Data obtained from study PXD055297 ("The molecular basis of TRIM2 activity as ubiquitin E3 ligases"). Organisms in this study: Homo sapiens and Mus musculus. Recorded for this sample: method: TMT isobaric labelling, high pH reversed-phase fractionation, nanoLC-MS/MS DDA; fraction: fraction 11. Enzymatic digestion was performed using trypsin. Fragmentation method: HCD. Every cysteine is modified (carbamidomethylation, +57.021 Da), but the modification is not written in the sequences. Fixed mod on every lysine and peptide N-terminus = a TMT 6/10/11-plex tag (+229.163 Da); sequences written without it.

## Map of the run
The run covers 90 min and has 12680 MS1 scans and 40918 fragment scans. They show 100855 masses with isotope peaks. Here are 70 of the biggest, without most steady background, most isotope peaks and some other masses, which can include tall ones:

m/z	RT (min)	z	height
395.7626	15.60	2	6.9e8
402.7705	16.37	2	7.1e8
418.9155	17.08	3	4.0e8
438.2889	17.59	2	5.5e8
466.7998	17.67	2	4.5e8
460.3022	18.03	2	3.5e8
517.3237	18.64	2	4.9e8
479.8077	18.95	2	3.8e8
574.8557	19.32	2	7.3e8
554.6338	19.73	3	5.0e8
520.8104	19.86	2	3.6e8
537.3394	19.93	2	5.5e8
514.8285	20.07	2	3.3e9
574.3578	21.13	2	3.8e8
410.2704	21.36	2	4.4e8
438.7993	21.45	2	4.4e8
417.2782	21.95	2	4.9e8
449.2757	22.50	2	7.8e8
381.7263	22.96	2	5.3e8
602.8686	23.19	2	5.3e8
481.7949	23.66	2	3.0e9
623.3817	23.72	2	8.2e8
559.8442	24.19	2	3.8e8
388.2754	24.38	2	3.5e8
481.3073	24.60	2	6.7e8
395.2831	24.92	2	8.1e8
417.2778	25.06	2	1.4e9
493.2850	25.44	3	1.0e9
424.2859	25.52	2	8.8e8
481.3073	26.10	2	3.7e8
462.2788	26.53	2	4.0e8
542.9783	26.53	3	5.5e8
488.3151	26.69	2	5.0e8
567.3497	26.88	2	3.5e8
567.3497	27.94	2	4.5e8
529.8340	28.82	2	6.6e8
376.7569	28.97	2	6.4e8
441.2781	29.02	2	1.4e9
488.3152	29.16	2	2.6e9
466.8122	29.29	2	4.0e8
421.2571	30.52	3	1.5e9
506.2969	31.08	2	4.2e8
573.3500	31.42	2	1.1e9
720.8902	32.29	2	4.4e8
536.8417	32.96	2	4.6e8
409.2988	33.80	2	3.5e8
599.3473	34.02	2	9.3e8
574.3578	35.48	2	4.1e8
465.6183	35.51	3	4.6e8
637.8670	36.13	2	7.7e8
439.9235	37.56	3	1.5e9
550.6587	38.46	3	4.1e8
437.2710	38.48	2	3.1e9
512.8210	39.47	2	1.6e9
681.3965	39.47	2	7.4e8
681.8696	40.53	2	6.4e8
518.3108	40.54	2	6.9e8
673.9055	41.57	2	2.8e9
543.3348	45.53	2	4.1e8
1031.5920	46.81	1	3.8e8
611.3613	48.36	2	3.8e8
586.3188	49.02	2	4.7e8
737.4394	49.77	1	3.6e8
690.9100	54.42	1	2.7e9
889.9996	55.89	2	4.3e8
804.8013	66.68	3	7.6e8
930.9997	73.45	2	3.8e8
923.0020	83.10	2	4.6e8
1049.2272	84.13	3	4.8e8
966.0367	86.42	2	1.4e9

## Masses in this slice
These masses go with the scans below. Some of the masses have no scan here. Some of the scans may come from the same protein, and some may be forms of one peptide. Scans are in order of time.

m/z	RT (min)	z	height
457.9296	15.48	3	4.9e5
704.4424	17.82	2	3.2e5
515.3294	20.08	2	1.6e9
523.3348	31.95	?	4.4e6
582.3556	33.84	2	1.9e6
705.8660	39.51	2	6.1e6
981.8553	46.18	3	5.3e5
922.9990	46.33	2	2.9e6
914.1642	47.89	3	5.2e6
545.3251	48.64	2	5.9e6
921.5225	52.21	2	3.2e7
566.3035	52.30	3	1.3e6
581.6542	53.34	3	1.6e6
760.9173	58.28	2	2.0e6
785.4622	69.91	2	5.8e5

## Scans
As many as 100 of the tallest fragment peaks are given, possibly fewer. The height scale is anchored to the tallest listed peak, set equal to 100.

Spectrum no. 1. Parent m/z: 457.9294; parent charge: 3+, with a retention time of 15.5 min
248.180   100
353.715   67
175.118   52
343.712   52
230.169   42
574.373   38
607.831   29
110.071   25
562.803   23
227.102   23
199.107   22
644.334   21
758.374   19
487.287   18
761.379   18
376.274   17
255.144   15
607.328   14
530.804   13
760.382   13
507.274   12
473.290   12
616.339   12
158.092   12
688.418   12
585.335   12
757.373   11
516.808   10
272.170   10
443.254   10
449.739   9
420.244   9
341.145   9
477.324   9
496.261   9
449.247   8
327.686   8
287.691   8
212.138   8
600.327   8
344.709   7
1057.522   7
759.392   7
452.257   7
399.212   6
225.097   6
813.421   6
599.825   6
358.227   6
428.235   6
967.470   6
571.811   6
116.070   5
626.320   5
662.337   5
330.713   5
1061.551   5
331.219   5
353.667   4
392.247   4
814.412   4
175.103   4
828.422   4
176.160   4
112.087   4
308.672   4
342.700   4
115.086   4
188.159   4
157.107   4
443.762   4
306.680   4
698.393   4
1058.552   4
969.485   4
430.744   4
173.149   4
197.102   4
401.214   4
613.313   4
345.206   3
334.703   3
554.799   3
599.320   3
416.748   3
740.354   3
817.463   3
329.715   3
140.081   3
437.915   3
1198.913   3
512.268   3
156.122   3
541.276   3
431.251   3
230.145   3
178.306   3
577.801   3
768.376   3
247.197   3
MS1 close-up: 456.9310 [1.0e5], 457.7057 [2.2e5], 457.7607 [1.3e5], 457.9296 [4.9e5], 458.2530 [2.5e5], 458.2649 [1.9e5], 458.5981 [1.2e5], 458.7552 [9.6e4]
Putative peptide: unknown

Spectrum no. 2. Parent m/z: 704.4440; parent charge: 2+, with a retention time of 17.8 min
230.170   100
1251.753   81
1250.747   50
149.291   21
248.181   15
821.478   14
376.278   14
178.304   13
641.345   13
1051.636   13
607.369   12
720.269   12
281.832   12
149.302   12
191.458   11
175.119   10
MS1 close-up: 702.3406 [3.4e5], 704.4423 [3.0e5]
Putative peptide: no peptide assigned

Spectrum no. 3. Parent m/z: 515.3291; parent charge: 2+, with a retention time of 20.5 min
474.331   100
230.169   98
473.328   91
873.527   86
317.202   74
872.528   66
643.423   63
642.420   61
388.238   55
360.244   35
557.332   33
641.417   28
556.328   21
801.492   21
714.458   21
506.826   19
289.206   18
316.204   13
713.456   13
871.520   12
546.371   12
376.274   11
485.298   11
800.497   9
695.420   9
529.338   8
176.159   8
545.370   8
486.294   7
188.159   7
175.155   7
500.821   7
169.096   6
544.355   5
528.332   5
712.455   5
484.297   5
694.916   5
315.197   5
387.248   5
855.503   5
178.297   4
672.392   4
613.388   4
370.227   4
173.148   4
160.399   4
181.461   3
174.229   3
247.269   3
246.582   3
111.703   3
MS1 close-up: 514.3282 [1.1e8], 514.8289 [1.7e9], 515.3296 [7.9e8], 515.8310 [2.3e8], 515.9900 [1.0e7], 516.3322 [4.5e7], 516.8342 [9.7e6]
Putative peptide: not identified

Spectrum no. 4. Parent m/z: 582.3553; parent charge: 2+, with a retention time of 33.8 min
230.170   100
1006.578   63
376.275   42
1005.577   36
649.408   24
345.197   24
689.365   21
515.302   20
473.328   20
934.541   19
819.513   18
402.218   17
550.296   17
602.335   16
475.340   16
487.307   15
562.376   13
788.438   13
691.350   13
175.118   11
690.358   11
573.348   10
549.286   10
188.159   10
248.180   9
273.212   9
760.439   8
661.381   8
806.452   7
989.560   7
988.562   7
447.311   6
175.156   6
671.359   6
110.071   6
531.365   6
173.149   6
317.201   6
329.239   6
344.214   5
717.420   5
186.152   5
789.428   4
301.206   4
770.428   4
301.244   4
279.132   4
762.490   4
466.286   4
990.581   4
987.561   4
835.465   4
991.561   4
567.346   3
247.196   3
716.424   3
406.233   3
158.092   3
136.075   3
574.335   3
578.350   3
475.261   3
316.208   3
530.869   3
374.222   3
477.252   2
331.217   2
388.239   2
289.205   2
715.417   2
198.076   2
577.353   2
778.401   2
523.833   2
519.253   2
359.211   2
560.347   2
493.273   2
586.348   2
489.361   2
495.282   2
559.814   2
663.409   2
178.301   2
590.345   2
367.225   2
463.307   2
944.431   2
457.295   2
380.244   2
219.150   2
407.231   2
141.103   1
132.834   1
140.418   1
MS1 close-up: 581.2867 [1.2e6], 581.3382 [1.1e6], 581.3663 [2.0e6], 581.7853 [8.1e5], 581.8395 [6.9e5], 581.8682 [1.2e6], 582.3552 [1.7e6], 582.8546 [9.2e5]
Putative peptide: DGISSVK (0.99)
Annotation: [(230.170, "tag ion"), (317.201, "a_1+"), (345.197, "b_1+"), (374.222, "a_2+"), (376.275, "y_1+"), (402.218, "b_2+"), (475.340, "y_2+"), (487.307, "a_3+"), (515.302, "b_3+"), (562.376, "y_3+"), (573.348, "p-H2O++"), (602.335, "b_4+"), (649.408, "y_4+"), (671.359, "b_5-H2O+"), (689.365, "b_5+"), (760.439, "a_6+"), (762.490, "y_5+"), (770.428, "b_6-H2O+"), (788.438, "b_6+"), (819.513, "y_6+")]

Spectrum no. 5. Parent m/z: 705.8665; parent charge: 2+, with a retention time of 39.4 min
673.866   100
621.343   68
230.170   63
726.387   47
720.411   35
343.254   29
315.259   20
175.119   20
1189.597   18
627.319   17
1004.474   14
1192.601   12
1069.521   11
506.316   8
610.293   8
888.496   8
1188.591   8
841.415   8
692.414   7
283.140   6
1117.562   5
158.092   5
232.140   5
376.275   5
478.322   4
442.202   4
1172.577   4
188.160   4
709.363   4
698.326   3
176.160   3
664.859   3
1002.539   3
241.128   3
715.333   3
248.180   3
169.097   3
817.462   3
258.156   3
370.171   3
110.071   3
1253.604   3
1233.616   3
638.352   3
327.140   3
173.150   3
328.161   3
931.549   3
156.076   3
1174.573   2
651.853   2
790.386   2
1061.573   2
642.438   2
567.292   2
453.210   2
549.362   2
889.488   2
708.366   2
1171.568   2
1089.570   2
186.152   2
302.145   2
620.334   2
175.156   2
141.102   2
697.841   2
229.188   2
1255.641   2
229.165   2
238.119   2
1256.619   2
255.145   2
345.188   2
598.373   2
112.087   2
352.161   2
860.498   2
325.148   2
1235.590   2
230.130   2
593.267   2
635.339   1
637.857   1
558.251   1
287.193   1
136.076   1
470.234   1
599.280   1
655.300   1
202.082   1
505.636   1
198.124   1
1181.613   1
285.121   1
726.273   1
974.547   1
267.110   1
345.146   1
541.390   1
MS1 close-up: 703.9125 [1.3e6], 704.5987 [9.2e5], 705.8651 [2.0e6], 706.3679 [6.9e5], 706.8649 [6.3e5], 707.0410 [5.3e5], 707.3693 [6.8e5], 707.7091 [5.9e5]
Putative peptide: LYDVPANSM[Oxidation]R (0.99)
Annotation: [(112.087, "imm. R-NH3"), (136.076, "imm. Y"), (158.092, "y_1-NH3+"), (175.119, "y_1+"), (230.170, "tag ion"), (258.156, "y_2-CH4SO+"), (283.140, "internal PAN"), (315.259, "a_1+"), (343.254, "b_1+"), (345.188, "y_3-CH4SO+"), (370.171, "internal PANS"), (453.210, "y_8++"), (478.322, "a_2+"), (506.316, "b_2+"), (621.343, "b_3+"), (627.319, "y_6-CH4SO+"), (673.866, "p-CH4SO++"), (692.414, "a_4+"), (720.411, "b_4+"), (726.387, "y_7-CH4SO+"), (790.386, "y_7+"), (817.462, "b_5+"), (841.415, "y_8-CH4SO+"), (888.496, "b_6+"), (974.547, "a_7+"), (1002.539, "b_7+"), (1004.474, "y_9-CH4SO+"), (1061.573, "a_8+"), (1089.570, "b_8+")]

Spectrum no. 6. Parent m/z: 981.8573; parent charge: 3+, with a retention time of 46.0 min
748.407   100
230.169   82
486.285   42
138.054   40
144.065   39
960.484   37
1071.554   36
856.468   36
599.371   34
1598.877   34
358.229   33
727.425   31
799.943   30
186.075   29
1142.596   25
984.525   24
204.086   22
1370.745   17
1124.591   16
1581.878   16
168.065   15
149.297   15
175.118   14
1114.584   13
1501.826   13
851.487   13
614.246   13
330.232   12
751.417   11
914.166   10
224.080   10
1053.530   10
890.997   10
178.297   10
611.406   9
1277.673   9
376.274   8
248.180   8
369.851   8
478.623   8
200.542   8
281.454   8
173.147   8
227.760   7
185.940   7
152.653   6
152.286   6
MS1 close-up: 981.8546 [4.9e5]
Putative peptide: QQLQEQSAPPSKPDGQLQFR plus O-linked sugar of composition HexNAc1 (+203.079 Da), site not determined (0.90)
Annotation: [(138.054, "oxonium HexNAc fragment"), (144.065, "oxonium HexNAc fragment"), (168.065, "oxonium HexNAc-2H2O"), (175.118, "y_1+"), (186.075, "oxonium HexNAc-H2O"), (204.086, "oxonium HexNAc"), (230.169, "tag ion"), (330.232, "a_1+"), (358.229, "b_1+"), (486.285, "b_2+"), (599.371, "b_3+"), (727.425, "b_4+"), (748.407, "y_6+"), (751.417, "y_11++"), (799.943, "y_12++"), (856.468, "b_5+"), (890.997, "b_12++"), (914.166, "Y0+++"), (960.484, "y_8+"), (984.525, "b_6+"), (1071.554, "b_7+"), (1124.591, "b_8-H2O+"), (1142.596, "b_8+"), (1370.745, "Y0++"), (1501.826, "y_11+"), (1598.877, "y_12+")]

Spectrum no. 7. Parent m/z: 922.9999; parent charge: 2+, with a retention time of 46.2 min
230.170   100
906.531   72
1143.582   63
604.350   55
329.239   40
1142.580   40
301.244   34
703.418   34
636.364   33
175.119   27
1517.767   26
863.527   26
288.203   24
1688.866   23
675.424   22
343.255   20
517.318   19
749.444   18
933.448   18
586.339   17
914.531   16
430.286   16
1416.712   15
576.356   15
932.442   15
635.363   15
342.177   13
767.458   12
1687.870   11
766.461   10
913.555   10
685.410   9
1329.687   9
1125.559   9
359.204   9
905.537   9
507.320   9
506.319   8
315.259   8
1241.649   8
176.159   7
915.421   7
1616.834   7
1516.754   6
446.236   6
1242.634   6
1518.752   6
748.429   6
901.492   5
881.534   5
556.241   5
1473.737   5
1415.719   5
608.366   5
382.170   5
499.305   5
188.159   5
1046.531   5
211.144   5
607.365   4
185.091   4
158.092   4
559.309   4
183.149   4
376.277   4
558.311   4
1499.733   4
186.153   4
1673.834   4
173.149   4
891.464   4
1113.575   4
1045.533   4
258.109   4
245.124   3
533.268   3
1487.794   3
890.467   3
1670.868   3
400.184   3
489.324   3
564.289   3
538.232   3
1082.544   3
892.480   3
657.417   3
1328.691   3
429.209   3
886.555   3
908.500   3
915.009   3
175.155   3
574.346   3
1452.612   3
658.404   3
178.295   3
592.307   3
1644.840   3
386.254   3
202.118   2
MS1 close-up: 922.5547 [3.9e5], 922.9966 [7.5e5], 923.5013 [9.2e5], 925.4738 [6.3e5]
Putative peptide: VTSSVPLPSGGTSSPSR (0.99)
Annotation: [(158.092, "y_1-NH3+"), (175.119, "y_1+"), (230.170, "tag ion"), (245.124, "y_2-NH3+"), (301.244, "a_1+"), (329.239, "b_1+"), (342.177, "y_3-NH3+"), (359.204, "y_3+"), (400.184, "internal PSGGT"), (429.209, "y_4-NH3+"), (430.286, "b_2+"), (446.236, "y_4+"), (489.324, "a_3+"), (499.305, "b_3-H2O+"), (517.318, "b_3+"), (533.268, "y_5+"), (576.356, "a_4+"), (586.339, "b_4-H2O+"), (604.350, "b_4+"), (675.424, "a_5+"), (685.410, "b_5-H2O+"), (703.418, "b_5+"), (913.555, "b_7+"), (915.421, "y_10-NH3+"), (932.442, "y_10+"), (933.448, "y_10+ iso1"), (1045.533, "y_11+"), (1046.531, "y_11+ iso1"), (1125.559, "y_12-NH3+"), (1142.580, "y_12+"), (1241.649, "y_13+"), (1328.691, "y_14+"), (1415.719, "y_15+"), (1499.733, "y_16-NH3+"), (1516.754, "y_16+"), (1670.868, "b_16+")]

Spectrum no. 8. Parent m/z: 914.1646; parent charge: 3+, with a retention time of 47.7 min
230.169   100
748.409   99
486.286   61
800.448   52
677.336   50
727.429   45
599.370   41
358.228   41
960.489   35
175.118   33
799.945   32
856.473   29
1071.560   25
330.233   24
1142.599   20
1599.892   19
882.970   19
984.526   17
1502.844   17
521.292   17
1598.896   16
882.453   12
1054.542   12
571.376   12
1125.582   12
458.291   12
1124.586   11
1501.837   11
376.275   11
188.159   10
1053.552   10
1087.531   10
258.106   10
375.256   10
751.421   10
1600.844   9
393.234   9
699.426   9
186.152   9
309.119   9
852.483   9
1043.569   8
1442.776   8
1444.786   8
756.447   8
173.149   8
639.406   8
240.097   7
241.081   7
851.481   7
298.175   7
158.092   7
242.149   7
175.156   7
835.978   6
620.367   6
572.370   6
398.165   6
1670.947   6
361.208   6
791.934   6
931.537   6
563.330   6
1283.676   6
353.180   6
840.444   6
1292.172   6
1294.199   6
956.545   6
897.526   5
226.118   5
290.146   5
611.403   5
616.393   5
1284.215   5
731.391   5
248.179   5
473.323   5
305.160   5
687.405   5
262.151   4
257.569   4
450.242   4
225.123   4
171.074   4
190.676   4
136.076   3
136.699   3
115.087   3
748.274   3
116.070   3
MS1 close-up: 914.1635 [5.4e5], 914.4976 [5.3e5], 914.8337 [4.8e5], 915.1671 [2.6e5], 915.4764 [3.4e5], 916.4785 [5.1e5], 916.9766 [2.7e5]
Putative peptide: QQLQEQSAPPSKPDGQLQFR (0.99)
Annotation: [(158.092, "y_1-NH3+"), (175.118, "y_1+"), (230.169, "tag ion"), (240.097, "internal QE-H2O"), (242.149, "internal QL"), (258.106, "internal QE"), (305.160, "y_2-NH3+"), (330.233, "a_1+"), (353.180, "internal SAPP"), (358.228, "b_1+"), (398.165, "internal PDGQ"), (450.242, "y_3+"), (458.291, "a_2+"), (486.286, "b_2+"), (563.330, "y_4+"), (571.376, "a_3+"), (599.370, "b_3+"), (639.406, "internal PPSK"), (727.429, "b_4+"), (748.409, "y_6+"), (751.421, "y_11++"), (799.945, "y_12++"), (800.448, "y_12++ iso1"), (851.481, "internal PPSKPD"), (856.473, "b_5+"), (960.489, "y_8+"), (984.526, "b_6+"), (1043.569, "a_7+"), (1053.552, "b_7-H2O+"), (1054.542, "b_7-NH3+"), (1071.560, "b_7+"), (1124.586, "b_8-H2O+"), (1125.582, "b_8-NH3+"), (1142.599, "b_8+"), (1283.676, "b_19++"), (1501.837, "y_11+"), (1502.844, "y_11+ iso1"), (1598.896, "y_12+"), (1599.892, "y_12+ iso1")]

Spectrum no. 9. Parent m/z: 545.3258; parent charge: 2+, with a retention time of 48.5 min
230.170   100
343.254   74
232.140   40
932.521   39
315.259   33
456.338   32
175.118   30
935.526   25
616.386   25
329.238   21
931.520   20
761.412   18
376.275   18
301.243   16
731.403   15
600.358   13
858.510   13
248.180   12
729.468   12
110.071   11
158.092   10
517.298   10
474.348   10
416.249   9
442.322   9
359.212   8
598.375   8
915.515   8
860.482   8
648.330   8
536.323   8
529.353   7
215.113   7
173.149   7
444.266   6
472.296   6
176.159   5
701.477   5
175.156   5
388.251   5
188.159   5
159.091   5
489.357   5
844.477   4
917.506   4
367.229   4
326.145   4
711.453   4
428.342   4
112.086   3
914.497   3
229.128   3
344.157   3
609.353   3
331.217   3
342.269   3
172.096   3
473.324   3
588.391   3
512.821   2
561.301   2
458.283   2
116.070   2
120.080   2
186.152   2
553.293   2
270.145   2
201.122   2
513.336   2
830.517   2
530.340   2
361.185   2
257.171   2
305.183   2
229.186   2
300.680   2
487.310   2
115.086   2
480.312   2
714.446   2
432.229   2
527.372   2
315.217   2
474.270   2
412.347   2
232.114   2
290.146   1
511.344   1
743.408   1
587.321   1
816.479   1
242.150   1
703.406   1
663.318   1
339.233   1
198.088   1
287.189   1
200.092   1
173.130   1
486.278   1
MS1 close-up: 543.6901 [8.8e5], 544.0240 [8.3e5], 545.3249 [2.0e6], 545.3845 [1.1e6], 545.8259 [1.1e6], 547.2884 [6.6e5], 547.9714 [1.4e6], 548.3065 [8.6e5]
Putative peptide: VLSSIEGR (0.99)
Annotation: [(112.086, "imm. R-NH3"), (158.092, "y_1-NH3+"), (175.118, "y_1+"), (215.113, "y_2-NH3+"), (230.170, "tag ion"), (232.140, "y_2+"), (301.243, "a_1+"), (329.238, "b_1+"), (344.157, "y_3-NH3+"), (361.185, "y_3+"), (442.322, "b_2+"), (474.270, "y_4+"), (511.344, "b_3-H2O+"), (529.353, "b_3+"), (536.323, "p-H2O++"), (561.301, "y_5+"), (588.391, "a_4+"), (598.375, "b_4-H2O+"), (616.386, "b_4+"), (648.330, "y_6+"), (701.477, "a_5+"), (711.453, "b_5-H2O+"), (729.468, "b_5+"), (743.408, "y_7-H2O+"), (761.412, "y_7+"), (830.517, "a_6+"), (858.510, "b_6+")]

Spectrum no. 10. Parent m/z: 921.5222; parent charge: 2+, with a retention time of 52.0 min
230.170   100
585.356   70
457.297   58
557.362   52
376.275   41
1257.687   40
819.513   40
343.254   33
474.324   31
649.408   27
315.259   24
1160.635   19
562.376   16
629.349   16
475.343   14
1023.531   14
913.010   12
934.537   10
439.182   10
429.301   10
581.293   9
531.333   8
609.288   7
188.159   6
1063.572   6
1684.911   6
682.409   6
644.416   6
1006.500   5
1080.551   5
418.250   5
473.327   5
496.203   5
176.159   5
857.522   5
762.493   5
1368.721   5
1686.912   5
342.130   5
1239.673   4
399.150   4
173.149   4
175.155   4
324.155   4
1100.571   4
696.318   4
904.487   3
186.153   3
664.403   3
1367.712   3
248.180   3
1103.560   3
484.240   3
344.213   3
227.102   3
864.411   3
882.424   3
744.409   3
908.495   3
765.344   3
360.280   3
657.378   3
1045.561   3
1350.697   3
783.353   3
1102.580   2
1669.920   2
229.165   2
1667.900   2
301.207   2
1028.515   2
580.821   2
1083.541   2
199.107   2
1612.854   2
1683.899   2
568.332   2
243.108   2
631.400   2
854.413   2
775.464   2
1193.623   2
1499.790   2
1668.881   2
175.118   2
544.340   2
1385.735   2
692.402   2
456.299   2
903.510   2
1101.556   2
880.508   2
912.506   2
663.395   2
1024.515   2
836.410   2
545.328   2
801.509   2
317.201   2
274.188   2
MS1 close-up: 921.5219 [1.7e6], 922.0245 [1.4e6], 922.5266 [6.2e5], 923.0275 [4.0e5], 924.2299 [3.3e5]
Relative to scan 4, this peptide measures about 678.33 Da heavier. Shared peaks include that scan's y_1+, y_2+, y_3+, y_4+, y_5+ and y_6+. Shifted by that mass: scan 4's b_1+ to 1023.531 (b_7+ here), b_2+ to 1080.551 (b_8+ here).
Putative peptide: LNQPPEDGISSVK (0.99)
Annotation: [(199.107, "internal PE-CO"), (227.102, "internal PE"), (230.170, "tag ion"), (243.108, "internal NQ"), (315.259, "a_1+"), (324.155, "internal PPE"), (342.130, "internal PED"), (343.254, "b_1+"), (376.275, "y_1+"), (399.150, "internal PEDG"), (429.301, "a_2+"), (439.182, "internal PPED"), (457.297, "b_2+"), (475.343, "y_2+"), (496.203, "internal PPEDG"), (557.362, "a_3+"), (562.376, "y_3+"), (568.332, "b_3-NH3+"), (580.821, "y_9++"), (585.356, "b_3+"), (609.288, "internal PPEDGI"), (629.349, "y_10++"), (631.400, "y_4-H2O+"), (649.408, "y_4+"), (664.403, "b_4-H2O+"), (682.409, "b_4+"), (762.493, "y_5+"), (801.509, "y_6-H2O+"), (819.513, "y_6+"), (880.508, "a_6+"), (908.495, "b_6+"), (913.010, "p-NH3++"), (934.537, "y_7+"), (1006.500, "b_7-NH3+"), (1023.531, "b_7+"), (1080.551, "b_8+"), (1160.635, "y_9+"), (1239.673, "y_10-H2O+"), (1257.687, "y_10+"), (1368.721, "y_11-NH3+"), (1385.735, "y_11+"), (1499.790, "y_12+")]

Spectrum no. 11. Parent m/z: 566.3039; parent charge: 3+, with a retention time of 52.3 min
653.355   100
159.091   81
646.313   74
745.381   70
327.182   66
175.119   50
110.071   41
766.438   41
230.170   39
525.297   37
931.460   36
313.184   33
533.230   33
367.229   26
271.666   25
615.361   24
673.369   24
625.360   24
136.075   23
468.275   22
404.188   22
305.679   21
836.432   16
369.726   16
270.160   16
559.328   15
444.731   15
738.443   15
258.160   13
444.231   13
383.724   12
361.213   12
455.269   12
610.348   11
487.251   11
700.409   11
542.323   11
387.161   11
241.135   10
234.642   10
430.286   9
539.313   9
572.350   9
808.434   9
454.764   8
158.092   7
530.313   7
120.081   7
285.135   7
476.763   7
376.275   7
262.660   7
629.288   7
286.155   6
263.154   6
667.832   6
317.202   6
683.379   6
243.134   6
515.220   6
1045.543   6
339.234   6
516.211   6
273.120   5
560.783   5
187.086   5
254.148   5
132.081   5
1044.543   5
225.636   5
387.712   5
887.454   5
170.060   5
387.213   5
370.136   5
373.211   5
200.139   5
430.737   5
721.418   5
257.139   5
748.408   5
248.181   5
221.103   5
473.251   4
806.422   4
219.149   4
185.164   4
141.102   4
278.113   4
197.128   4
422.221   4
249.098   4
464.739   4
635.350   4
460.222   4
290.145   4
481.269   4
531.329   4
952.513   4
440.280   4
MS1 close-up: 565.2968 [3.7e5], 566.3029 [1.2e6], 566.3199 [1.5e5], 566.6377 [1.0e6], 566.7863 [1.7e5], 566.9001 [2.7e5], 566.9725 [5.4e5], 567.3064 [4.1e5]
Putative peptide: HTGQIWVLENDR (0.99)
Annotation: [(110.071, "imm. H"), (158.092, "y_1-NH3+"), (159.091, "imm. W"), (175.119, "y_1+"), (225.636, "b_2-H2O++"), (230.170, "tag ion"), (234.642, "b_2++"), (243.134, "internal LE"), (254.148, "b_3-H2O++"), (258.160, "internal WV-CO"), (263.154, "b_3++"), (273.120, "y_2-NH3+"), (286.155, "internal WV"), (290.145, "y_2+"), (327.182, "b_4++"), (339.234, "a_1+"), (367.229, "b_1+"), (383.724, "b_5++"), (387.161, "y_3-NH3+"), (404.188, "y_3+"), (440.280, "a_2+"), (444.231, "y_11+++"), (468.275, "b_2+"), (476.763, "b_6++"), (515.220, "y_4-H2O+"), (525.297, "b_3+"), (533.230, "y_4+"), (625.360, "a_4+"), (629.288, "y_5-NH3+"), (635.350, "b_4-H2O+"), (646.313, "y_5+"), (653.355, "b_4+"), (738.443, "a_5+"), (745.381, "y_6+"), (766.438, "b_5+"), (931.460, "y_7+"), (952.513, "b_6+"), (1044.543, "y_8+"), (1045.543, "y_8+ iso1")]

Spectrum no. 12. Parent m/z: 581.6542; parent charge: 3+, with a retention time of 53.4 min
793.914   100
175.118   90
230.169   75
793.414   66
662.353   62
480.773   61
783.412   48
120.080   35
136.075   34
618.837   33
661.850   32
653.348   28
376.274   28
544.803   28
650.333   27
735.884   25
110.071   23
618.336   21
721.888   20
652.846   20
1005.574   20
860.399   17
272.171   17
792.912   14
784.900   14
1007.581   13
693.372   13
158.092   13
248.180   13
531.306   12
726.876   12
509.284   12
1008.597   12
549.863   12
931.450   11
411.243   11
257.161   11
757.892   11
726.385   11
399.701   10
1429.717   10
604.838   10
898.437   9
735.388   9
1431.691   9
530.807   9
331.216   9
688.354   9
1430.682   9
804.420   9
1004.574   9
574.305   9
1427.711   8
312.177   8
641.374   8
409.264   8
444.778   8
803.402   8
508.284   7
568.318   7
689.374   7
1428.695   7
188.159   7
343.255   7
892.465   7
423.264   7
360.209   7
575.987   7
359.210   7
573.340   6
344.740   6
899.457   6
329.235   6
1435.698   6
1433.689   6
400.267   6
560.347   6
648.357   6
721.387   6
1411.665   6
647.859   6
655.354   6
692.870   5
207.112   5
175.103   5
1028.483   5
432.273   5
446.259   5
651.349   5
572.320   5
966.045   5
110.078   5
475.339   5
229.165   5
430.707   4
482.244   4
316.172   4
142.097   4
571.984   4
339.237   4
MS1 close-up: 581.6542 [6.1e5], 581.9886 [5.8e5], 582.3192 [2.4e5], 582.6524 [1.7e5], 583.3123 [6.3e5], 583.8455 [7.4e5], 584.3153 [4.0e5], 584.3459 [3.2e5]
Putative peptide: EKEDGAFSFVR (0.99)
Annotation: [(120.080, "imm. F"), (158.092, "y_1-NH3+"), (175.118, "y_1+"), (230.169, "tag ion"), (257.161, "y_2-NH3+"), (331.216, "a_1+"), (359.210, "b_1+"), (423.264, "b_3++"), (480.773, "b_4++"), (508.284, "y_4+"), (509.284, "b_5++"), (544.803, "b_6++"), (575.987, "p-NH3+++"), (618.336, "b_7++"), (652.846, "b_8-H2O++"), (653.348, "b_8-NH3++"), (655.354, "y_5+"), (661.850, "b_8++"), (692.870, "y_10++"), (726.385, "y_6+"), (726.876, "b_9-NH3++"), (735.388, "b_9++"), (783.412, "y_7+"), (898.437, "y_8+")]

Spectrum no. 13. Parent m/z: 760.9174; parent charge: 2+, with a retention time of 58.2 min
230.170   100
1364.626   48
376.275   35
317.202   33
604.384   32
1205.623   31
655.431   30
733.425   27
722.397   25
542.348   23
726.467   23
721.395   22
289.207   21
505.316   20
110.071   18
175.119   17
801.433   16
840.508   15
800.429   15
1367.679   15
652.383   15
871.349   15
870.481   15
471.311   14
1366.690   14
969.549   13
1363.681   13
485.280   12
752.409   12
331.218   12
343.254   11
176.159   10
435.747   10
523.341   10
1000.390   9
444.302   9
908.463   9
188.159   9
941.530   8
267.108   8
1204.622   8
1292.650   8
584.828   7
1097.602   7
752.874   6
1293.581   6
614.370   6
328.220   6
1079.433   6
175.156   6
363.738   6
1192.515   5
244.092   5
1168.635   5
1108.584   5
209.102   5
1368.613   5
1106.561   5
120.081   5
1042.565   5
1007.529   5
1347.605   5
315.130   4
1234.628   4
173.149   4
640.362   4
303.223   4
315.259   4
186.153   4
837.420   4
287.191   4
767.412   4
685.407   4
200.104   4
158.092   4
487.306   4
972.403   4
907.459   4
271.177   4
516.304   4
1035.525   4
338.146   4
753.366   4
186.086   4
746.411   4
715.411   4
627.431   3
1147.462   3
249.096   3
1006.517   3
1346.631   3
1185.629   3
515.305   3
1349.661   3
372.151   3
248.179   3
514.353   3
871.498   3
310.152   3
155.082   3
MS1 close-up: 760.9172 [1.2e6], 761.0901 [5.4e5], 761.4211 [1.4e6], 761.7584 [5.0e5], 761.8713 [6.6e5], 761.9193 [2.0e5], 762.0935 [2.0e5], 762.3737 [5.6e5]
Putative peptide: SPTVADFSAQIR (0.99)
Annotation: [(120.081, "imm. F"), (158.092, "y_1-NH3+"), (175.119, "y_1+"), (230.170, "tag ion"), (271.177, "y_2-NH3+"), (289.207, "a_1+"), (317.202, "b_1+"), (487.306, "y_4+"), (515.305, "b_3+"), (614.370, "b_4+"), (685.407, "b_5+"), (721.395, "y_6+"), (752.409, "p-NH3++"), (800.429, "b_6+"), (907.459, "y_8+"), (1006.517, "y_9+"), (1204.622, "y_11+")]
Looks chimeric with: LQALANEQAATAHEVEK/3 at m/z 761.09, with y_1+ 376.275, b_2+ 471.311, y_2+ 505.316, b_3+ 542.348, y_3+ 604.384, b_4+ 655.431, b_5+ 726.467, y_4+ 733.425, b_6+ 840.508, y_5+ 870.481, b_7+ 969.549, y_7+ 1042.565

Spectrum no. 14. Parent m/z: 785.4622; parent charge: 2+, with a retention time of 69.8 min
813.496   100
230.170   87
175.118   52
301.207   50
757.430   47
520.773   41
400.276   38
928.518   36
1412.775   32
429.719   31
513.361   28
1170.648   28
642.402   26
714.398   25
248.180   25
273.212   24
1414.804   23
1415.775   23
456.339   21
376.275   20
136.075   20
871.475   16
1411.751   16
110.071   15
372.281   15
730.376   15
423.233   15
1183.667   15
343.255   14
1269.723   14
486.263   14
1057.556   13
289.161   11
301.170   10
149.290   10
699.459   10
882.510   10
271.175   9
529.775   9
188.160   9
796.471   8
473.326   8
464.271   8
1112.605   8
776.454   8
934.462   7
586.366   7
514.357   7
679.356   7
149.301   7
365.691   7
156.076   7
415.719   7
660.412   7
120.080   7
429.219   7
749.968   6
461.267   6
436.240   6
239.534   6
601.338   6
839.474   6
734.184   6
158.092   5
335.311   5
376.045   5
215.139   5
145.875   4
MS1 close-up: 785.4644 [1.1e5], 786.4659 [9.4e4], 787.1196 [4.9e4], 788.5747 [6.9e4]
Putative peptide: AVLEN[Deamidated]NLGAAVLR (0.99)
Annotation: [(158.092, "y_1-NH3+"), (175.118, "y_1+"), (230.170, "tag ion"), (271.175, "y_2-NH3+"), (273.212, "a_1+"), (301.207, "b_1+"), (372.281, "a_2+"), (400.276, "b_2+"), (513.361, "b_3+"), (520.773, "y_10-NH3++"), (586.366, "y_6+"), (642.402, "b_4+"), (699.459, "y_7+"), (757.430, "b_5+"), (776.454, "p-H2O++"), (796.471, "y_8-NH3+"), (813.496, "y_8+"), (871.475, "b_6+"), (928.518, "y_9+"), (1057.556, "y_10+"), (1112.605, "b_9+"), (1170.648, "y_11+"), (1183.667, "b_10+"), (1269.723, "y_12+")]

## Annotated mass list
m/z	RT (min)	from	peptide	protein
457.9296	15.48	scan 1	no label	-
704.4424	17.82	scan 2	no label	-
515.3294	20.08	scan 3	no label	-
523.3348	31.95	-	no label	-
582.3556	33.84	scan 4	DGISSVK	Bub3 (or a close relative)
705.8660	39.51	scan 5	LYDVPANSM[Oxidation]R	Bub3
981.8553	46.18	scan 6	QQLQEQSAPPSKPDGQLQFR with O-linked sugar of composition HexNAc1 (+203.079 Da) (unlocalised)	Nucb1
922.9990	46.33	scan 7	VTSSVPLPSGGTSSPSR	Snx17
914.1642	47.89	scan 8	QQLQEQSAPPSKPDGQLQFR	Nucb1
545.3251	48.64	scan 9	VLSSIEGR	Bub3
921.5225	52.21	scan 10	LNQPPEDGISSVK	Bub3
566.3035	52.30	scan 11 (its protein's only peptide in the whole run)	HTGQIWVLENDR	Nell2 (rests on one peptide)
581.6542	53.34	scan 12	EKEDGAFSFVR	Snx17
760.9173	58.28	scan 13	SPTVADFSAQIR	Cand2
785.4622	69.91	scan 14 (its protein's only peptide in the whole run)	AVLEN[Deamidated]NLGAAVLR	Mat2b (rests on one peptide)

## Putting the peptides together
- Scans 4, 5, 9 and 10: 4 peptides of Mitotic checkpoint protein BUB3 (Bub3, Q9WVA3). These scans cover residues 9-21, 41-50 and 195-202 of its 326 residues. 1 of the peptides could also come from a close relative.
- Scans 7 and 12: 2 peptides of Sorting nexin-17 (Snx17, Q8BVL3). These scans cover residues 167-177 and 323-339 of its 470 residues.